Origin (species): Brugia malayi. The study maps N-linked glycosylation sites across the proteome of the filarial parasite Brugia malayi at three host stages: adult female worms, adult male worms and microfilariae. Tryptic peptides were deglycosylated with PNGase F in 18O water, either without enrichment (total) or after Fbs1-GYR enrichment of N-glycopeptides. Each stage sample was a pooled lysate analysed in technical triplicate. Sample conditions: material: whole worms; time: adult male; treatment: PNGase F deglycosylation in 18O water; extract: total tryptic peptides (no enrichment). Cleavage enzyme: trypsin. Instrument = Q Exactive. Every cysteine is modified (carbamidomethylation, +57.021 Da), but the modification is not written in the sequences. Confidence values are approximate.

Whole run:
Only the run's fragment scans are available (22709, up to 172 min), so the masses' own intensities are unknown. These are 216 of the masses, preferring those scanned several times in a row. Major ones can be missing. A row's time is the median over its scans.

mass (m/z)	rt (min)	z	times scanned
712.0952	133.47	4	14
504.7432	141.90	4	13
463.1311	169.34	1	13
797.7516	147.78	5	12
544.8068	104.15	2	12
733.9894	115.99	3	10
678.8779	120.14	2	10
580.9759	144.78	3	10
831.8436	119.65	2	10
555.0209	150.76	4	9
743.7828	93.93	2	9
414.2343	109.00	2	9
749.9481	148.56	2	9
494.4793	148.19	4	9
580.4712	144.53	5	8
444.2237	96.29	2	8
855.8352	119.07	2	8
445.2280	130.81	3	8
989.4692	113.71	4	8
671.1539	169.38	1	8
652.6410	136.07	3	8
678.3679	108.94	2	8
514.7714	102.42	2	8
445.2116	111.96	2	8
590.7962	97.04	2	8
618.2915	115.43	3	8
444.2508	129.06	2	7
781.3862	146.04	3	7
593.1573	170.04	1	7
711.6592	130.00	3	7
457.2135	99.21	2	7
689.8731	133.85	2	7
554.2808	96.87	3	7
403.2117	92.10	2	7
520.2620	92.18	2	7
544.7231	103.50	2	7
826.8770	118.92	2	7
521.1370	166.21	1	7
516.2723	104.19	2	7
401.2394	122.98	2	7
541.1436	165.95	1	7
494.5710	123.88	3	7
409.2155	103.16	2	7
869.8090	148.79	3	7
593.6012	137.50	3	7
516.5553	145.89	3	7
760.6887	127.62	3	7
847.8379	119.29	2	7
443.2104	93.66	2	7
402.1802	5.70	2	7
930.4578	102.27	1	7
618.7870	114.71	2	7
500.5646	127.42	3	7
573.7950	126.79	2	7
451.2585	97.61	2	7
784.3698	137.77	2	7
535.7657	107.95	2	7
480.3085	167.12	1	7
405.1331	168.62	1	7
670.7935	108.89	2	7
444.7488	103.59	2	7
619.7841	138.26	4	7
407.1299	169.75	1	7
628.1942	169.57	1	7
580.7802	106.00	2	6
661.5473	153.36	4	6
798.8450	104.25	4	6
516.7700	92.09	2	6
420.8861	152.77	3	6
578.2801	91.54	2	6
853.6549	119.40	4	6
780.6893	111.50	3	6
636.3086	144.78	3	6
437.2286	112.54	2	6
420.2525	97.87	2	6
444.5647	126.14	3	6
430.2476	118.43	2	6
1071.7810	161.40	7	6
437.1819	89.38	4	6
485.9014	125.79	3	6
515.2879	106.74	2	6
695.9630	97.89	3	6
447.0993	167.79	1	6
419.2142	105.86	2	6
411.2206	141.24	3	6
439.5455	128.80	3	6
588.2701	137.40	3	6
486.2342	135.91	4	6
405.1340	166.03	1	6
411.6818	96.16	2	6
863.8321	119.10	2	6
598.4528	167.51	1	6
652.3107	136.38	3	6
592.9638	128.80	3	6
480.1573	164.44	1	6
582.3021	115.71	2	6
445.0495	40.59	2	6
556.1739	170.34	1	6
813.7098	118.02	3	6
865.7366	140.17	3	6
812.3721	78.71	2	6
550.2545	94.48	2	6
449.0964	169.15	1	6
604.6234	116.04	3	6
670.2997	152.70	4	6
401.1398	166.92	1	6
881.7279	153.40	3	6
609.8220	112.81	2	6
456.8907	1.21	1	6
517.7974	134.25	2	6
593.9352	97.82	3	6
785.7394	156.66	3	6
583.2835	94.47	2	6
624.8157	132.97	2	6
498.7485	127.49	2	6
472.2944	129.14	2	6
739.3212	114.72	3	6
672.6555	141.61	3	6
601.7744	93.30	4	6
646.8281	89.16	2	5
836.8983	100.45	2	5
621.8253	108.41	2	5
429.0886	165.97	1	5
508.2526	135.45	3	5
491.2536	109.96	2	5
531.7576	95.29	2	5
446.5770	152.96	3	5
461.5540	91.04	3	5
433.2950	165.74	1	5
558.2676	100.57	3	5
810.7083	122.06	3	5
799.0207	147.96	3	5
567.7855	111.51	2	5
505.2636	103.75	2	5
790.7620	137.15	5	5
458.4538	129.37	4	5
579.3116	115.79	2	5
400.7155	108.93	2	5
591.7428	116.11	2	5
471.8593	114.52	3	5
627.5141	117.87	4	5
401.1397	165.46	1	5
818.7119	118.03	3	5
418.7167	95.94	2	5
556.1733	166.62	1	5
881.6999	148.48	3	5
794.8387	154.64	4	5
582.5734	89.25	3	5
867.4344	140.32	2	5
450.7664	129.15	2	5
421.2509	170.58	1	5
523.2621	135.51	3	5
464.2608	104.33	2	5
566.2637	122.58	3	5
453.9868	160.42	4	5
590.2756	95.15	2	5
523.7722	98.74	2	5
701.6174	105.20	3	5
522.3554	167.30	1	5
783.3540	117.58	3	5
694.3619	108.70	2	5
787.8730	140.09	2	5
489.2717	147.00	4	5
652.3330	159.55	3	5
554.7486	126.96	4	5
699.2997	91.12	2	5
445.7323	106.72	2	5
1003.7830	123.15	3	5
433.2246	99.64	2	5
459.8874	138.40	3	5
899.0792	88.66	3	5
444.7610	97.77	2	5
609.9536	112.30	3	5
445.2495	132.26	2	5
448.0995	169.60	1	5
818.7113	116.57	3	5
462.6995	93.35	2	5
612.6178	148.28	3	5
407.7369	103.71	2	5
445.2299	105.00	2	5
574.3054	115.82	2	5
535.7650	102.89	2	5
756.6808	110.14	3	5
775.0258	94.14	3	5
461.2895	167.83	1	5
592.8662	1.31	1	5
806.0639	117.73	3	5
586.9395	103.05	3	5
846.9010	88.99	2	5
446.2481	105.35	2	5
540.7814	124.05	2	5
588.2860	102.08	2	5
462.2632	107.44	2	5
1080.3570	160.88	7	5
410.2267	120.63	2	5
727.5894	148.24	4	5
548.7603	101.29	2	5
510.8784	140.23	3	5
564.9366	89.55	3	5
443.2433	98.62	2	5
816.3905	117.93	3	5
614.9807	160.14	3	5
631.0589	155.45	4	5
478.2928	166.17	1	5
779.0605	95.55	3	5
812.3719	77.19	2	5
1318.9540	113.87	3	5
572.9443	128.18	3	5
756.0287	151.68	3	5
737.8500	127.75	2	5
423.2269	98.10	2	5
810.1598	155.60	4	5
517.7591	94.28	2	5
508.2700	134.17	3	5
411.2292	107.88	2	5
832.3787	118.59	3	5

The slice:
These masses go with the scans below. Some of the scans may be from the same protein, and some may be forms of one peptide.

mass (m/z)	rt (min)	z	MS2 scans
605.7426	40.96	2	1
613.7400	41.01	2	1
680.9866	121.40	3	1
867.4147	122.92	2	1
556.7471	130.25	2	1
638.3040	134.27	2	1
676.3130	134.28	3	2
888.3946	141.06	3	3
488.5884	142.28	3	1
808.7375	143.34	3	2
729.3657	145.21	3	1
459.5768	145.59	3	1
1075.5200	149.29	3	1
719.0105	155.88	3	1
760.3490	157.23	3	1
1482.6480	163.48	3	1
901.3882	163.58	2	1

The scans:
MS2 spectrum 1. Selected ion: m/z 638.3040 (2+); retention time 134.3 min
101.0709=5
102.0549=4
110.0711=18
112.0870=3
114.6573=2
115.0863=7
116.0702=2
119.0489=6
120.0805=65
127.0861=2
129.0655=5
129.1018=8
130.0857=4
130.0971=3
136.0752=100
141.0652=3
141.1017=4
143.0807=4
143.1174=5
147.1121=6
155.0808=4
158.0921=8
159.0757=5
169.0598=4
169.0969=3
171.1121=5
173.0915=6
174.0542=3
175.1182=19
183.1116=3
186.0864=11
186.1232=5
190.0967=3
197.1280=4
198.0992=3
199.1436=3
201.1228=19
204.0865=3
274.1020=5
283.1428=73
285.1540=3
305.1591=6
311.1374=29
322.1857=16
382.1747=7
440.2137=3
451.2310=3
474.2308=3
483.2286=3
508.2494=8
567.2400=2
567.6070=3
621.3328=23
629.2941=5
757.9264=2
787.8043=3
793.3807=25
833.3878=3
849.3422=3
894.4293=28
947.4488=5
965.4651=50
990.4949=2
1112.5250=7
Putative peptide: YFATGDIGEFR
Est. probability: 99%
What each peak is:
m/z 102.0549: immonium E
m/z 112.0870: immonium R-NH3
m/z 120.0805: immonium F
m/z 136.0752: immonium Y
m/z 141.0652: int TG-H2O
m/z 143.1174: int IG-CO
m/z 155.0808: int AT-H2O
m/z 158.0921: y1-NH3
m/z 159.0757: int TG
m/z 171.1121: int IG
m/z 173.0915: int AT
m/z 175.1182: y1
m/z 274.1020: int TGD
m/z 283.1428: a2
m/z 305.1591: y2-NH3
m/z 311.1374: b2
m/z 322.1857: y2
m/z 382.1747: b3
m/z 451.2310: y3
m/z 474.2308: y9-H2O++
m/z 508.2494: y4
m/z 621.3328: y5
m/z 629.2941: p-H2O++
m/z 793.3807: y7
m/z 894.4293: y8
m/z 947.4488: y9-H2O
m/z 965.4651: y9
m/z 1112.5250: y10

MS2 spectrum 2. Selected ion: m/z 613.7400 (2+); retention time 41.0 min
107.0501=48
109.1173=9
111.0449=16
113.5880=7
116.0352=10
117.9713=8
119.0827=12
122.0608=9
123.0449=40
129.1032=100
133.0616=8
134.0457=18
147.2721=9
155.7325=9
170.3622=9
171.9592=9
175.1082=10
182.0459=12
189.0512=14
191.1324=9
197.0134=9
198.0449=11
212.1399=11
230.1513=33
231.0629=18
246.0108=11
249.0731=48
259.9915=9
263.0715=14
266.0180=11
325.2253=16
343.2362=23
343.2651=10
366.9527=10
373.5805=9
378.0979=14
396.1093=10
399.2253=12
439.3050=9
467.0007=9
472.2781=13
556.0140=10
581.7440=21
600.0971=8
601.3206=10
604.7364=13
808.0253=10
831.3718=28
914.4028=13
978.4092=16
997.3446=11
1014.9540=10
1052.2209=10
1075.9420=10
Putative peptide: TKLEEDDM[+15.9949]DD
Est. probability: 99%
What each peak is:
m/z 116.0352: y1-H2O
m/z 134.0457: y1
m/z 212.1399: b2-H2O
m/z 230.1513: b2
m/z 231.0629: y2-H2O
m/z 249.0731: y2
m/z 325.2253: b3-H2O
m/z 343.2362: b3
m/z 378.0979: y3-H2O
m/z 396.1093: y3
m/z 472.2781: b4
m/z 581.7440: p-CH4SO++
m/z 601.3206: b5
m/z 604.7364: p-H2O++
m/z 831.3718: b7
m/z 978.4092: b8
m/z 997.3446: y8

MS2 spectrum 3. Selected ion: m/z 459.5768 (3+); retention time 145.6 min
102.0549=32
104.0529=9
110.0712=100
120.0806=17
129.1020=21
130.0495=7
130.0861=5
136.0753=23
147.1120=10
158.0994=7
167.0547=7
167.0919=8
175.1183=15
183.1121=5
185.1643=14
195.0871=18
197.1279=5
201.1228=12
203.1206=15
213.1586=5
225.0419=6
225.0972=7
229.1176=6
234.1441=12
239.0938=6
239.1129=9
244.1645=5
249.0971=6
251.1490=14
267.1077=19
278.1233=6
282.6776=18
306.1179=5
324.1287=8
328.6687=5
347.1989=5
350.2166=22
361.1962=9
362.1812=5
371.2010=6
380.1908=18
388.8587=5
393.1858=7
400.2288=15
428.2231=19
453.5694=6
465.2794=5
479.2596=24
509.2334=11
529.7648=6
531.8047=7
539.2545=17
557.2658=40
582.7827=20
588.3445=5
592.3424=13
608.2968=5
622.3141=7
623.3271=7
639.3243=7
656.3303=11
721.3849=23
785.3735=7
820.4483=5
Putative peptide: VLHEIEVEGHSK
Est. probability: 99%
What each peak is:
m/z 102.0549: immonium E
m/z 110.0712: immonium H
m/z 129.1020: y1-H2O
m/z 130.0861: y1-NH3
m/z 147.1120: y1
m/z 167.0919: int GH-CO
m/z 185.1643: a2
m/z 195.0871: int GH
m/z 201.1228: int EV-CO
m/z 213.1586: b2
m/z 225.0972: int HS
m/z 229.1176: int EV
m/z 234.1441: y2
m/z 239.1129: int HE-CO
m/z 249.0971: int HE-H2O
m/z 251.1490: int LH
m/z 267.1077: int HE
m/z 306.1179: int EGH-H2O
m/z 324.1287: int EGH
m/z 328.6687: y6++
m/z 350.2166: b3
m/z 361.1962: b6++
m/z 362.1812: int LHE-H2O
m/z 371.2010: y3
m/z 380.1908: int LHE
m/z 388.8587: y10+++
m/z 428.2231: y4
m/z 453.5694: p-H2O+++
m/z 479.2596: b4
m/z 509.2334: int HEIE
m/z 539.2545: y5-H2O
m/z 557.2658: y5
m/z 582.7827: y10++
m/z 592.3424: b5
m/z 639.3243: y11++
m/z 656.3303: y6
m/z 721.3849: b6
m/z 785.3735: y7
m/z 820.4483: b7

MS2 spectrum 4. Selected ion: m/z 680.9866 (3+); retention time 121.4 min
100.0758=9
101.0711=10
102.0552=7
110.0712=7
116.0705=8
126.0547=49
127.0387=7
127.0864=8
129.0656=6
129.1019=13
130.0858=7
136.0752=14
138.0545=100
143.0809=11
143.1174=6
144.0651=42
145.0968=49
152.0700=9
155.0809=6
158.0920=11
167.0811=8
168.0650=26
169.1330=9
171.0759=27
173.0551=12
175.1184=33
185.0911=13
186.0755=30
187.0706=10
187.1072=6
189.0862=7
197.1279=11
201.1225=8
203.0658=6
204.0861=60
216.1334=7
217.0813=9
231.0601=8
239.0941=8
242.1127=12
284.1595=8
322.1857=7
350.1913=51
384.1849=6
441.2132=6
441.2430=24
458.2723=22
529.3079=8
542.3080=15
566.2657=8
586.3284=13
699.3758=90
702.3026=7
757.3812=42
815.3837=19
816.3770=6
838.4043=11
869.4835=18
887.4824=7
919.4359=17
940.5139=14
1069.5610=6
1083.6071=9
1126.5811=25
Putative peptide: unassigned

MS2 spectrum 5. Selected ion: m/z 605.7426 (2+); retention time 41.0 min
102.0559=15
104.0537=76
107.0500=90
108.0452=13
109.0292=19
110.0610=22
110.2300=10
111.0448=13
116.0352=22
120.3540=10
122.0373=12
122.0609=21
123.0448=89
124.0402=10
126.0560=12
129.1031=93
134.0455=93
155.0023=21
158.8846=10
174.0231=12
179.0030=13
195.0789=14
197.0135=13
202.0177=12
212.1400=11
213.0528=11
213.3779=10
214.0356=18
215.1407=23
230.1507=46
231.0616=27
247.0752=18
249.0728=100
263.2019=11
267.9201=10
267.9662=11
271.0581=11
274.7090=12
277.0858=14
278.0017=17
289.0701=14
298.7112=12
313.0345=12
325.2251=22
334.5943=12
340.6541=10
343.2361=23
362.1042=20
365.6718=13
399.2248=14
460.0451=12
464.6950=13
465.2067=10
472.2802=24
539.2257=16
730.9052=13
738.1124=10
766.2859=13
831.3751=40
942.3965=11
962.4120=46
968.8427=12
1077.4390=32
Relative to scan 2, the neutral mass is about 15.99 Da lighter. Recurring here: that scan's b2, b3, b4, b7, y1 and y2. Moved by the same mass: that scan's b8 to 962.4120.
Putative peptide: TKLEEDDMDD
Est. probability: 99%
What each peak is:
m/z 102.0559: immonium E
m/z 104.0537: immonium M
m/z 116.0352: y1-H2O
m/z 134.0455: y1
m/z 212.1400: b2-H2O
m/z 230.1507: b2
m/z 231.0616: y2-H2O
m/z 247.0752: int DM
m/z 249.0728: y2
m/z 325.2251: b3-H2O
m/z 343.2361: b3
m/z 362.1042: y3-H2O
m/z 472.2802: b4
m/z 539.2257: b9++
m/z 831.3751: b7
m/z 962.4120: b8
m/z 1077.4390: b9

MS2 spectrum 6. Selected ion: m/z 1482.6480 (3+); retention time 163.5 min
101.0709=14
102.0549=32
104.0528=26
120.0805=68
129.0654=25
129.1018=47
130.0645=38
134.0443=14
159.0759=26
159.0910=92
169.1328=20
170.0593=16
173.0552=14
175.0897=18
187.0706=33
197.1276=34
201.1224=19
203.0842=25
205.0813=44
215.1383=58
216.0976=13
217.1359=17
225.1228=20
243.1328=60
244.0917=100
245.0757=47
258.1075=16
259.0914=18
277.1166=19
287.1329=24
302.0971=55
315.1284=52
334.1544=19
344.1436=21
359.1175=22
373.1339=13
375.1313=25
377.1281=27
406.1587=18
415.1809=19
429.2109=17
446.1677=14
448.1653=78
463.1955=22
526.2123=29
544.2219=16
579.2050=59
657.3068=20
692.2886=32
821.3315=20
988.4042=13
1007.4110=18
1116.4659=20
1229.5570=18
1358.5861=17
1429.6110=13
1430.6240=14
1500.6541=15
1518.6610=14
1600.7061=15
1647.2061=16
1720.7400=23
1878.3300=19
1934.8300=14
Putative peptide: EIADDLSDEQLEAAVDEIDEDGSGKIEFEEFWELMAGDAD
Est. probability: 90%
What each peak is:
m/z 101.0709: immonium Q
m/z 102.0549: a1
m/z 104.0528: immonium M
m/z 120.0805: immonium F
m/z 129.0654: int AG
m/z 134.0443: y1
m/z 159.0910: immonium W
m/z 173.0552: int DG
m/z 175.0897: int MA-CO
m/z 187.0706: y2-H2O
m/z 201.1224: int LS
m/z 203.0842: int MA
m/z 205.0813: y2
m/z 215.1383: a2
m/z 225.1228: b2-H2O
m/z 243.1328: b2
m/z 244.0917: int AGD
m/z 245.0757: int DE
m/z 258.1075: int EQ
m/z 259.0914: int EE
m/z 277.1166: int EF
m/z 302.0971: y3-H2O
m/z 315.1284: int AGDA
m/z 334.1544: int FW
m/z 344.1436: int DDL
m/z 359.1175: y4-H2O
m/z 373.1339: int DEQ
m/z 375.1313: int MAGD
m/z 377.1281: y4
m/z 406.1587: int EFE
m/z 415.1809: int IADD
m/z 429.2109: int WEL
m/z 448.1653: y5
m/z 463.1955: int EFW
m/z 526.2123: b5-H2O
m/z 544.2219: b5
m/z 579.2050: y6
m/z 657.3068: b6
m/z 692.2886: y7
m/z 821.3315: y8
m/z 988.4042: b9
m/z 1007.4110: y9
m/z 1116.4659: b10
m/z 1229.5570: b11
m/z 1358.5861: b12
m/z 1500.6541: b14
m/z 1720.7400: y31-H2O++

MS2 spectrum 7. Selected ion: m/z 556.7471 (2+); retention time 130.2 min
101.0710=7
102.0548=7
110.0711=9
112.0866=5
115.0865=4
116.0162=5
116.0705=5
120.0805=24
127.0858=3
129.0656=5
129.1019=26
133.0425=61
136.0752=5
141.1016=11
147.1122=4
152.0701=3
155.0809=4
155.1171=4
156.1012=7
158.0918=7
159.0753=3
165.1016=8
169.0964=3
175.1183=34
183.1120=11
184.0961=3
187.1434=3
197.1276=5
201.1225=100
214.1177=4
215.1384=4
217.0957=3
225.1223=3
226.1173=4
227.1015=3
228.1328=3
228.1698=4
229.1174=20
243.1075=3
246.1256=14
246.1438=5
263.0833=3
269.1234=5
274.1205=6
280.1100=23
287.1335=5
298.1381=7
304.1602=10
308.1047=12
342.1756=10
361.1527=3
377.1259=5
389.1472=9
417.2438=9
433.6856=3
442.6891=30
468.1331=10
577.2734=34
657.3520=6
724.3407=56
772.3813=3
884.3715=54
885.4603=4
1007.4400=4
Putative peptide: DLCFCIER
Est. probability: 99%
What each peak is:
m/z 102.0548: immonium E
m/z 112.0866: immonium R-NH3
m/z 120.0805: immonium F
m/z 133.0425: immonium C(cam)
m/z 158.0918: y1-NH3
m/z 175.1183: y1
m/z 201.1225: a2
m/z 229.1174: b2
m/z 246.1256: int LC-CO
m/z 274.1205: int LC
m/z 280.1100: int CF-CO
m/z 287.1335: y2-NH3
m/z 304.1602: y2
m/z 308.1047: int CF
m/z 361.1527: a3
m/z 389.1472: b3
m/z 417.2438: y3
m/z 433.6856: y6-H2O++
m/z 442.6891: y6++
m/z 468.1331: int CFC
m/z 577.2734: y4
m/z 724.3407: y5
m/z 884.3715: y6

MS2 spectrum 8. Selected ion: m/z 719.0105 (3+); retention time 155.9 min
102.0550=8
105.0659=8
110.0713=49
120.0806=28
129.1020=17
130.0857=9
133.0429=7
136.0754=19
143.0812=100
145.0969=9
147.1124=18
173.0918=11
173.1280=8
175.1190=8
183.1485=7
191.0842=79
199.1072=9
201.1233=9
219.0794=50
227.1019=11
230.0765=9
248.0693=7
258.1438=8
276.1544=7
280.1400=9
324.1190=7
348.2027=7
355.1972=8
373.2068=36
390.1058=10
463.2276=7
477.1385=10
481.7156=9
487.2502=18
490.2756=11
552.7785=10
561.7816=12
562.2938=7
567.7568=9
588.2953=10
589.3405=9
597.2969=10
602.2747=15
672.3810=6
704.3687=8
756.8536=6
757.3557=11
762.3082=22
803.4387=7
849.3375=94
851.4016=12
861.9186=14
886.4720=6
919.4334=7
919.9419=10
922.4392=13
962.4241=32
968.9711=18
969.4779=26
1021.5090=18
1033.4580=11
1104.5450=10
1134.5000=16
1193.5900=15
Putative peptide: SMVDPLHAAVTAISCDNPEK
Est. probability: 99%
What each peak is:
m/z 102.0550: immonium E
m/z 110.0713: immonium H
m/z 129.1020: y1-H2O
m/z 130.0857: y1-NH3
m/z 133.0429: immonium C(cam)
m/z 143.0812: int AA
m/z 145.0969: int TA-CO
m/z 147.1124: y1
m/z 173.0918: int TA
m/z 173.1280: int VT-CO
m/z 191.0842: a2
m/z 199.1072: int PE-CO
m/z 201.1233: int VT
m/z 219.0794: b2
m/z 227.1019: int PE
m/z 230.0765: int DN
m/z 248.0693: int SC
m/z 258.1438: y2-H2O
m/z 276.1544: y2
m/z 280.1400: int HAA
m/z 348.2027: int PLH
m/z 355.1972: y3-H2O
m/z 373.2068: y3
m/z 390.1058: int CDN
m/z 463.2276: int DPLH
m/z 477.1385: int SCDN
m/z 481.7156: y8++
m/z 487.2502: y4
m/z 490.2756: int PLHAA
m/z 552.7785: b11-H2O++
m/z 561.7816: b11++
m/z 567.7568: y10++
m/z 588.2953: b12-H2O++
m/z 589.3405: int PLHAAV
m/z 597.2969: b12++
m/z 602.2747: y5
m/z 756.8536: y14++
m/z 757.3557: y14++ iso1
m/z 762.3082: y6
m/z 849.3375: y7
m/z 851.4016: b8
m/z 861.9186: y16++
m/z 919.4334: y17++
m/z 919.9419: y17++ iso1
m/z 922.4392: b9
m/z 962.4241: y8
m/z 968.9711: y18++
m/z 969.4779: y18++ iso1
m/z 1021.5090: b10
m/z 1033.4580: y9
m/z 1104.5450: b11-H2O
m/z 1134.5000: y10
m/z 1193.5900: b12

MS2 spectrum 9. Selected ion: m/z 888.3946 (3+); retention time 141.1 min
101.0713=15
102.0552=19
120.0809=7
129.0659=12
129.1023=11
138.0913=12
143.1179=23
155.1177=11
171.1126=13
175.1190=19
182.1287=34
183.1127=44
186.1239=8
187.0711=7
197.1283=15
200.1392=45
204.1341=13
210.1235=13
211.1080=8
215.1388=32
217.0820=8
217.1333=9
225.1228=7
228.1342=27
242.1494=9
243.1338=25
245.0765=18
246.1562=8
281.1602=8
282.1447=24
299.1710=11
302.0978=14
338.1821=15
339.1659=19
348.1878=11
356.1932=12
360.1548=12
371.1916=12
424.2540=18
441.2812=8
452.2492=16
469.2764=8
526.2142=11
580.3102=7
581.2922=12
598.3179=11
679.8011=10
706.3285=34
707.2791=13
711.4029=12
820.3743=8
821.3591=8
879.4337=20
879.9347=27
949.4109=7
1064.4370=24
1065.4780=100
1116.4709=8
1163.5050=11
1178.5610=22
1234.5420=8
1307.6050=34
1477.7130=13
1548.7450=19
Putative peptide: EIADDLSDEQLEAAVDEIDEDGSGK
Est. probability: 90%
What each peak is:
m/z 101.0713: immonium Q
m/z 102.0552: a1
m/z 129.1023: y1-H2O
m/z 186.1239: y2-H2O
m/z 204.1341: y2
m/z 215.1388: a2
m/z 225.1228: b2-H2O
m/z 243.1338: b2
m/z 348.1878: y4
m/z 526.2142: b5-H2O
m/z 707.2791: y7
m/z 820.3743: y8
m/z 949.4109: y9
m/z 1064.4370: y10
m/z 1116.4709: b10
m/z 1163.5050: y11
m/z 1234.5420: y12
Likely co-fragmented peptide: QVAGIELPFDSCNVAR [z=2] - y1 175.1190, b2 228.1342, y2 246.1562, b3 299.1710, b4 356.1932, b5 469.2764, b6 598.3179, y6 706.3285, b7 711.4029, y7 821.3591, y9 1065.4780, y10 1178.5610, y11 1307.6050, y13 1477.7130, y14 1548.7450

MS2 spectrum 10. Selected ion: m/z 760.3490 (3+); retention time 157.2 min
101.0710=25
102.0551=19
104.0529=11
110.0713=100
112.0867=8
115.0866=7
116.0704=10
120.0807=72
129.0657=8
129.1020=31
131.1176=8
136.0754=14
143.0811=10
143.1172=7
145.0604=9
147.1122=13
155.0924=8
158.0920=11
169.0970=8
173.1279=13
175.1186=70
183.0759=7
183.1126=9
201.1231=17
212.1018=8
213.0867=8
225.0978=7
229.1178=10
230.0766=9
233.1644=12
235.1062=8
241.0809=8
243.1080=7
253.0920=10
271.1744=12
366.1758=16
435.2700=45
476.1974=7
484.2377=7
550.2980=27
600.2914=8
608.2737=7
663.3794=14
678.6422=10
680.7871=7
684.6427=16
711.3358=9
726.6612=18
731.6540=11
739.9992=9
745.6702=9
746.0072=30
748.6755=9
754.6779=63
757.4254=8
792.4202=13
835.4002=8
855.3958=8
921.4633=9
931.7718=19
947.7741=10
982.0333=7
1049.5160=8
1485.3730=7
Putative peptide: no confident match

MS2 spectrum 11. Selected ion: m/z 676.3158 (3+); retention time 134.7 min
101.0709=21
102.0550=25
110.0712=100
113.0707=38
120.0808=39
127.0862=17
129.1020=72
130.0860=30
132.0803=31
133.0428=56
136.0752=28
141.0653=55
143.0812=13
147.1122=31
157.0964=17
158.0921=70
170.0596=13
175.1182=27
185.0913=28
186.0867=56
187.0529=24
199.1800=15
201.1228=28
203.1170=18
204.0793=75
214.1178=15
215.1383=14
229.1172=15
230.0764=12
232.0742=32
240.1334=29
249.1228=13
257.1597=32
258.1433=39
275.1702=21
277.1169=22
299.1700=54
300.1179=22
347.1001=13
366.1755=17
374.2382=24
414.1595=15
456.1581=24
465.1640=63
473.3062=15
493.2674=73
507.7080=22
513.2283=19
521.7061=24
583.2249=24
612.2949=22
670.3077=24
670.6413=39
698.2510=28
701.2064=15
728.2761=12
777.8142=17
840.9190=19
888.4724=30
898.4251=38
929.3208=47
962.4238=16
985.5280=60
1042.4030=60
Putative peptide: CADGCHLDLPSDNVVVQK
Est. probability: 99%
What each peak is:
m/z 101.0709: immonium Q
m/z 110.0712: immonium H
m/z 129.1020: y1-H2O
m/z 130.0860: y1-NH3
m/z 133.0428: a1
m/z 147.1122: y1
m/z 157.0964: int PS-CO
m/z 185.0913: int PS
m/z 201.1228: int LD-CO
m/z 204.0793: a2
m/z 214.1178: int NV
m/z 229.1172: int LD
m/z 230.0764: int DN
m/z 232.0742: b2
m/z 257.1597: y2-H2O
m/z 258.1433: y2-NH3
m/z 275.1702: y2
m/z 300.1179: int PSD
m/z 347.1001: b3
m/z 366.1755: int HLD
m/z 374.2382: y3
m/z 414.1595: int PSDN
m/z 456.1581: b8-H2O++
m/z 465.1640: b8++
m/z 473.3062: y4
m/z 493.2674: y9++
m/z 513.2283: int PSDNV
m/z 521.7061: b9++
m/z 612.2949: int PSDNVV
m/z 670.3077: p-H2O+++
m/z 670.6413: p-NH3+++
m/z 701.2064: b6
m/z 728.2761: b13++
m/z 777.8142: b14++
m/z 840.9190: y15++
m/z 888.4724: y8
m/z 898.4251: y16++
m/z 929.3208: b8
m/z 985.5280: y9
m/z 1042.4030: b9

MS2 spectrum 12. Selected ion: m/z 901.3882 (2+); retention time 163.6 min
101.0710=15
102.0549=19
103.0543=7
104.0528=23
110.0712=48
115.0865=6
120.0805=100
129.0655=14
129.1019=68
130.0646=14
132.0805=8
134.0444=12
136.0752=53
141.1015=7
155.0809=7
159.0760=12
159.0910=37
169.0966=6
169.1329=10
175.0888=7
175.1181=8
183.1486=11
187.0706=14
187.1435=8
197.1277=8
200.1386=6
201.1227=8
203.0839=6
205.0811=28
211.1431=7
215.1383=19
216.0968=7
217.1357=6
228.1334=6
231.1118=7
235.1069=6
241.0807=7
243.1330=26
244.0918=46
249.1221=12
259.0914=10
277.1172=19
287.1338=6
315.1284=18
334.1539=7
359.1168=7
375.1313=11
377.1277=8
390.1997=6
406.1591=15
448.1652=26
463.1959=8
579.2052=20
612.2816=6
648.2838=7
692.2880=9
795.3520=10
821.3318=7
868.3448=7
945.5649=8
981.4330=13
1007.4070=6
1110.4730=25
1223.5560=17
Compared with scan 6, the neutral mass is about 2644.16 Da lighter. The peaks in common include scan 6's y1, y2, y4, y5, y6, y7, y8 and y9.
Putative peptide: IEFEEFWELMAGDAD
Est. probability: 99%
What each peak is:
m/z 101.0710: int AG-CO
m/z 102.0549: immonium E
m/z 104.0528: immonium M
m/z 120.0805: immonium F
m/z 129.0655: int AG
m/z 134.0444: y1
m/z 159.0910: immonium W
m/z 175.0888: int MA-CO
m/z 187.0706: y2-H2O
m/z 203.0839: int MA
m/z 205.0811: y2
m/z 215.1383: a2
m/z 241.0807: int EE-H2O
m/z 243.1330: b2
m/z 244.0918: int AGD
m/z 249.1221: int EF-CO
m/z 259.0914: int EE
m/z 277.1172: int EF
m/z 315.1284: int AGDA
m/z 334.1539: int FW
m/z 359.1168: y4-H2O
m/z 375.1313: int MAGD
m/z 377.1277: y4
m/z 390.1997: b3
m/z 406.1591: int EFE
m/z 448.1652: y5
m/z 463.1959: int EFW
m/z 579.2052: y6
m/z 648.2838: b5
m/z 692.2880: y7
m/z 795.3520: b6
m/z 821.3318: y8
m/z 981.4330: b7
m/z 1007.4070: y9
m/z 1110.4730: b8
m/z 1223.5560: b9

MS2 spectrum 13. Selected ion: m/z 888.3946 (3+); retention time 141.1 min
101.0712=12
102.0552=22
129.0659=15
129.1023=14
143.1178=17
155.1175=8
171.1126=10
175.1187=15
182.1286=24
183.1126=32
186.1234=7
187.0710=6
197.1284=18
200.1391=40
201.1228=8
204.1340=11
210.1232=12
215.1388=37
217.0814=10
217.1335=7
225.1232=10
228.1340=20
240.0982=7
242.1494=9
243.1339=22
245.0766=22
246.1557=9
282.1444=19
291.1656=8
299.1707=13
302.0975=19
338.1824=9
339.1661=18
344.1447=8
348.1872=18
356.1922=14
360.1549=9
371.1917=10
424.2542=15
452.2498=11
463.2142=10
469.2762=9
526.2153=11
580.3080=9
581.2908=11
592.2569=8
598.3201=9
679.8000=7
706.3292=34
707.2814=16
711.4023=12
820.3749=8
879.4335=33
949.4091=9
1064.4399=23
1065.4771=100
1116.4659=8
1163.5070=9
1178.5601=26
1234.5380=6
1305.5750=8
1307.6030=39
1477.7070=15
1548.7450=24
The same precursor as scan 9 and at about the same time. The peaks in common include that scan's y2, y4, y7, y8, y9, y10, y11 and y12.
Putative peptide: EIADDLSDEQLEAAVDEIDEDGSGK
Est. probability: 99%
What each peak is:
m/z 101.0712: immonium Q
m/z 102.0552: a1
m/z 129.1023: y1-H2O
m/z 186.1234: y2-H2O
m/z 204.1340: y2
m/z 215.1388: a2
m/z 225.1232: b2-H2O
m/z 242.1494: int AAV
m/z 243.1339: b2
m/z 291.1656: y3
m/z 302.0975: int ADD
m/z 344.1447: int DDL
m/z 348.1872: y4
m/z 371.1917: int EQL
m/z 463.2142: y5
m/z 526.2153: b5-H2O
m/z 592.2569: y6
m/z 707.2814: y7
m/z 820.3749: y8
m/z 949.4091: y9
m/z 1064.4399: y10
m/z 1116.4659: b10
m/z 1163.5070: y11
m/z 1234.5380: y12
m/z 1305.5750: y13
Likely co-fragmented peptide: QVAGIELPFDSCNVAR [z=2] - y1 175.1187, b2 228.1340, y2 246.1557, b3 299.1707, b4 356.1922, b5 469.2762, b6 598.3201, y6 706.3292, b7 711.4023, y9 1065.4771, y10 1178.5601, y11 1307.6030, y13 1477.7070, y14 1548.7450

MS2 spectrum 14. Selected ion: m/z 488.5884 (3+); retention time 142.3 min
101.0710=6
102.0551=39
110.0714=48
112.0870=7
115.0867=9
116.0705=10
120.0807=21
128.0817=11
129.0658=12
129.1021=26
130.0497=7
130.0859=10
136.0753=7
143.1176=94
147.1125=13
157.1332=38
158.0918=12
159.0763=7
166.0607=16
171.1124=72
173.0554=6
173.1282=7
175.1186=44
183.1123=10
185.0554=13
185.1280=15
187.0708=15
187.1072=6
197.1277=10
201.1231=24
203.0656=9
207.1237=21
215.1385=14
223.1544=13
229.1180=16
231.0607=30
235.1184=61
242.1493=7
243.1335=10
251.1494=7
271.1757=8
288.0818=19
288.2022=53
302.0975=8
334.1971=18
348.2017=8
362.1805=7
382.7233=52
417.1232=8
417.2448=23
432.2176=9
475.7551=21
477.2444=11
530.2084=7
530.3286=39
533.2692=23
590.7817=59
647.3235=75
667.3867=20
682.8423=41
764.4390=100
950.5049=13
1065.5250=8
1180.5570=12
Putative peptide: VALDDGEPHIELR
Est. probability: 99%
What each peak is:
m/z 102.0551: immonium E
m/z 110.0714: immonium H
m/z 112.0870: immonium R-NH3
m/z 143.1176: a2
m/z 157.1332: int AL-CO
m/z 158.0918: y1-NH3
m/z 159.0763: int GE-CO
m/z 171.1124: b2
m/z 173.0554: int DG
m/z 175.1186: y1
m/z 185.1280: int AL
m/z 187.0708: int GE
m/z 201.1231: int LD-CO
m/z 203.0656: int DD-CO
m/z 207.1237: int PH-CO
m/z 215.1385: int IE-CO
m/z 223.1544: int HI-CO
m/z 229.1180: int LD
m/z 231.0607: int DD
m/z 235.1184: int PH
m/z 243.1335: int IE
m/z 251.1494: int HI
m/z 271.1757: y2-NH3
m/z 288.0818: int DDG
m/z 288.2022: y2
m/z 302.0975: int DGE
m/z 334.1971: y5++
m/z 348.2017: int PHI
m/z 382.7233: y6++
m/z 417.1232: int DDGE
m/z 417.2448: y3
m/z 475.7551: y8++
m/z 477.2444: int EPHI
m/z 530.3286: y4
m/z 533.2692: y9++
m/z 590.7817: y10++
m/z 647.3235: y11++
m/z 667.3867: y5
m/z 682.8423: y12++
m/z 764.4390: y6
m/z 950.5049: y8
m/z 1065.5250: y9
m/z 1180.5570: y10

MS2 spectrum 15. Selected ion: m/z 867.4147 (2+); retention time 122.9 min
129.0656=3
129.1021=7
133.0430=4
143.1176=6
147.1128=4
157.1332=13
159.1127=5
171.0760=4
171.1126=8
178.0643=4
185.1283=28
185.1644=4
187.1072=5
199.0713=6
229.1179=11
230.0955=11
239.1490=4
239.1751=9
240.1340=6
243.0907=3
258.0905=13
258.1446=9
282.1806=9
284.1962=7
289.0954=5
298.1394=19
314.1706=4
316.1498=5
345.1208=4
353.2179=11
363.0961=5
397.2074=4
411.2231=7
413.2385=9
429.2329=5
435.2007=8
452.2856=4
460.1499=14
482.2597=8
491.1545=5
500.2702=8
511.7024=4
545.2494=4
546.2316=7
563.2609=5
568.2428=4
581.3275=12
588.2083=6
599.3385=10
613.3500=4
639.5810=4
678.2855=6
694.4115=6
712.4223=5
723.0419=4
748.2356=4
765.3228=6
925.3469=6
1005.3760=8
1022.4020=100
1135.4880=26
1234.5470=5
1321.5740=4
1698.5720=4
Putative peptide: LAVESVLPCSDQCQK
Est. probability: 99%
What each peak is:
m/z 129.1021: y1-H2O
m/z 133.0430: immonium C(cam)
m/z 143.1176: int AV-CO
m/z 147.1128: y1
m/z 157.1332: a2
m/z 159.1127: int SV-CO
m/z 171.1126: int AV
m/z 185.1283: b2
m/z 187.1072: int SV
m/z 229.1179: int VE
m/z 230.0955: int PC-CO
m/z 258.0905: int PC
m/z 258.1446: y2-NH3
m/z 284.1962: b3
m/z 289.0954: int QC
m/z 298.1394: int VES-H2O
m/z 316.1498: int VES
m/z 345.1208: int PCS
m/z 363.0961: int CSD
m/z 413.2385: b4
m/z 429.2329: int ESVL
m/z 435.2007: y3
m/z 460.1499: int PCSD
m/z 482.2597: b5-H2O
m/z 491.1545: int CSDQ
m/z 500.2702: b5
m/z 511.7024: y8++
m/z 545.2494: y4-H2O
m/z 546.2316: y4-NH3
m/z 563.2609: y4
m/z 568.2428: y9++
m/z 581.3275: b6-H2O
m/z 588.2083: int PCSDQ
m/z 599.3385: b6
m/z 678.2855: y5
m/z 694.4115: b7-H2O
m/z 712.4223: b7
m/z 748.2356: int PCSDQC
m/z 765.3228: y6
m/z 925.3469: y7
m/z 1005.3760: y8-NH3
m/z 1022.4020: y8
m/z 1135.4880: y9
m/z 1234.5470: y10
m/z 1321.5740: y11

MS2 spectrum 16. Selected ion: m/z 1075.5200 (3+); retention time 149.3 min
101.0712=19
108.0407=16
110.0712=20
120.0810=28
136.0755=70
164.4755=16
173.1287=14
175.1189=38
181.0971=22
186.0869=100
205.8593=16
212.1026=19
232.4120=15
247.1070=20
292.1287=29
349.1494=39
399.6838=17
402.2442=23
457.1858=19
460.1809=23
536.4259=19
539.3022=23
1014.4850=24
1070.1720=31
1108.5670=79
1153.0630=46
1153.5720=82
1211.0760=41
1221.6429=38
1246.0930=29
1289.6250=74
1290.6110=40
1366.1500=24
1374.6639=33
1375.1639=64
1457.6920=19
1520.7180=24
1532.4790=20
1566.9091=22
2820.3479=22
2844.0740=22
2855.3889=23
Putative peptide: GQYQGLSADPNSLSNLDQDLPNNMIHQVR
Est. probability: 90%
What each peak is:
m/z 101.0712: immonium Q
m/z 110.0712: immonium H
m/z 136.0755: immonium Y
m/z 175.1189: y1
m/z 186.0869: b2
m/z 212.1026: int PN
m/z 292.1287: int QY
m/z 349.1494: b3
m/z 402.2442: y3
m/z 457.1858: int PNNM
m/z 460.1809: b4-NH3
m/z 539.3022: y4
m/z 1108.5670: y9
m/z 1153.0630: y20++
m/z 1153.5720: y20++ iso1
m/z 1221.6429: y10
m/z 1246.0930: y22++
m/z 1289.6250: y23++
m/z 1366.1500: y25-NH3++
m/z 1374.6639: y25++
m/z 1375.1639: y25++ iso1

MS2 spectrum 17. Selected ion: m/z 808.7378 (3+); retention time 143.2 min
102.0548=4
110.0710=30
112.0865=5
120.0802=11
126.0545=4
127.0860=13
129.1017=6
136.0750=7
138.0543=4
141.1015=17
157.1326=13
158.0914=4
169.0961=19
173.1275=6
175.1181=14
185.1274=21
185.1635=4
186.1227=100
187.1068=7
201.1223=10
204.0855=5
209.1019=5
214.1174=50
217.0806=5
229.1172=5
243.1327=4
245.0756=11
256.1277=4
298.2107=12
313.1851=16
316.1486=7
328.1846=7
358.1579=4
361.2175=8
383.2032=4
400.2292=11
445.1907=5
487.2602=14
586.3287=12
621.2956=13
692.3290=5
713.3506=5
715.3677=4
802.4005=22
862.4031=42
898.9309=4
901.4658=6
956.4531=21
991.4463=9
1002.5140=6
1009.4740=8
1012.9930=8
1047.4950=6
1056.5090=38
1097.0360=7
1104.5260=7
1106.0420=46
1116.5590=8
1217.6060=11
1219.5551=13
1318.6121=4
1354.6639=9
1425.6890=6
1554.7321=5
Putative peptide: NVVSLDELEAHTNTVSEVSPAGR
Est. probability: 99%
What each peak is:
m/z 102.0548: immonium E
m/z 110.0710: immonium H
m/z 112.0865: immonium R-NH3
m/z 141.1015: int PA-CO
m/z 158.0914: y1-NH3
m/z 169.0961: int PA
m/z 173.1275: int SL-CO
m/z 175.1181: y1
m/z 186.1227: a2
m/z 187.1068: int VS
m/z 201.1223: int SL
m/z 209.1019: int AH
m/z 214.1174: b2
m/z 217.0806: int SE
m/z 229.1172: int LD
m/z 243.1327: int EL
m/z 245.0756: int DE
m/z 256.1277: int SPA
m/z 313.1851: b3
m/z 316.1486: int SLD
m/z 358.1579: int LDE
m/z 383.2032: y4-NH3
m/z 400.2292: y4
m/z 445.1907: int SLDE
m/z 487.2602: y5
m/z 586.3287: y6
m/z 713.3506: y14++
m/z 715.3677: y7
m/z 802.4005: y8
m/z 898.9309: y17++
m/z 901.4658: y9
m/z 956.4531: y18++
m/z 1002.5140: y10
m/z 1012.9930: b19++
m/z 1047.4950: y20-H2O++
m/z 1056.5090: y20++
m/z 1097.0360: b21++
m/z 1106.0420: y21++
m/z 1116.5590: y11
m/z 1217.6060: y12
m/z 1354.6639: y13
m/z 1425.6890: y14
m/z 1554.7321: y15

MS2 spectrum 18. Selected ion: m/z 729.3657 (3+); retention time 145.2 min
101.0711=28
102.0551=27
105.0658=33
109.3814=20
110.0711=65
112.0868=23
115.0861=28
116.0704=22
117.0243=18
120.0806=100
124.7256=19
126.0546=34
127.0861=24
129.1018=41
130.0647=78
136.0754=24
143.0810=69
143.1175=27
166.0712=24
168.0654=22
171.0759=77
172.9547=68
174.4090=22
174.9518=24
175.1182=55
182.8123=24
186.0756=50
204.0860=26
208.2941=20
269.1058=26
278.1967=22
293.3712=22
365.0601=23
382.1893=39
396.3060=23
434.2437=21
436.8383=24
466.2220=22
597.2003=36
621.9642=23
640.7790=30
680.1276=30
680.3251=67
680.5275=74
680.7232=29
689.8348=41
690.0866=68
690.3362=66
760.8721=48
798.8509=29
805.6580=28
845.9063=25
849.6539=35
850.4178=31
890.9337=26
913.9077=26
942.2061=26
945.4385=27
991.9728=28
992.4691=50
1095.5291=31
Putative peptide: unassigned

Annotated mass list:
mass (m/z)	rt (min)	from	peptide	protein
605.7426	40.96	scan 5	TKLEEDDMDD	Bma-pas-7
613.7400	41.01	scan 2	TKLEEDDM[+15.9949]DD	Bma-pas-7
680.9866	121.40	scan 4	not assigned	-
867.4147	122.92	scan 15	LAVESVLPCSDQCQK	24 kDa secreted protein (O76497)
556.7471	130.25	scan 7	DLCFCIER	24 kDa secreted protein (O76497)
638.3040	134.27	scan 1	YFATGDIGEFR	Bma-acs-4.1
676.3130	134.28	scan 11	CADGCHLDLPSDNVVVQK	24 kDa secreted protein (O76497)
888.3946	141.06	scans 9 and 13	EIADDLSDEQLEAAVDEIDEDGSGK	Bma-pat-10
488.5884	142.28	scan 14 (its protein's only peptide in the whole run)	VALDDGEPHIELR	Bma-ufd-3 (rests on one peptide)
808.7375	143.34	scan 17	NVVSLDELEAHTNTVSEVSPAGR	Bma-acs-4.1
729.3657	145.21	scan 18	not assigned	-
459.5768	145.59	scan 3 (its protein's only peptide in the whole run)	VLHEIEVEGHSK	Bma-frm-4 (rests on one peptide)
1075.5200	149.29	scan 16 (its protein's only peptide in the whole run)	GQYQGLSADPNSLSNLDQDLPNNMIHQVR	Bma-uggt-1 (rests on one peptide)
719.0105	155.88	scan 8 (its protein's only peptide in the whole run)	SMVDPLHAAVTAISCDNPEK	Triokinase/FMN cyclase (A0A0H5SDC7) (rests on one peptide)
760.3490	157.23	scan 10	not assigned	-
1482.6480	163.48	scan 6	EIADDLSDEQLEAAVDEIDEDGSGKIEFEEFWELMAGDAD	Bma-pat-10
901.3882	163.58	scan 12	IEFEEFWELMAGDAD	Bma-pat-10

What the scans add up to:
- Scans 1 and 17: 2 peptides of long-chain-fatty-acid--CoA ligase (Bma-acs-4.1, A0A4E9F6P6). These scans cover residues 268-290 and 569-579 of its 735 residues.
- Scans 6, 9, 12 and 13: 3 peptides of BMA-PAT-10, isoform c (Bma-pat-10, A0A1I9G673). These scans cover residues 140-179 of its 179 residues.
- Scans 7, 11 and 15: 3 peptides of 24 kDa secreted protein (O76497). These scans cover residues 37-51, 151-168 and 185-192 of its 211 residues.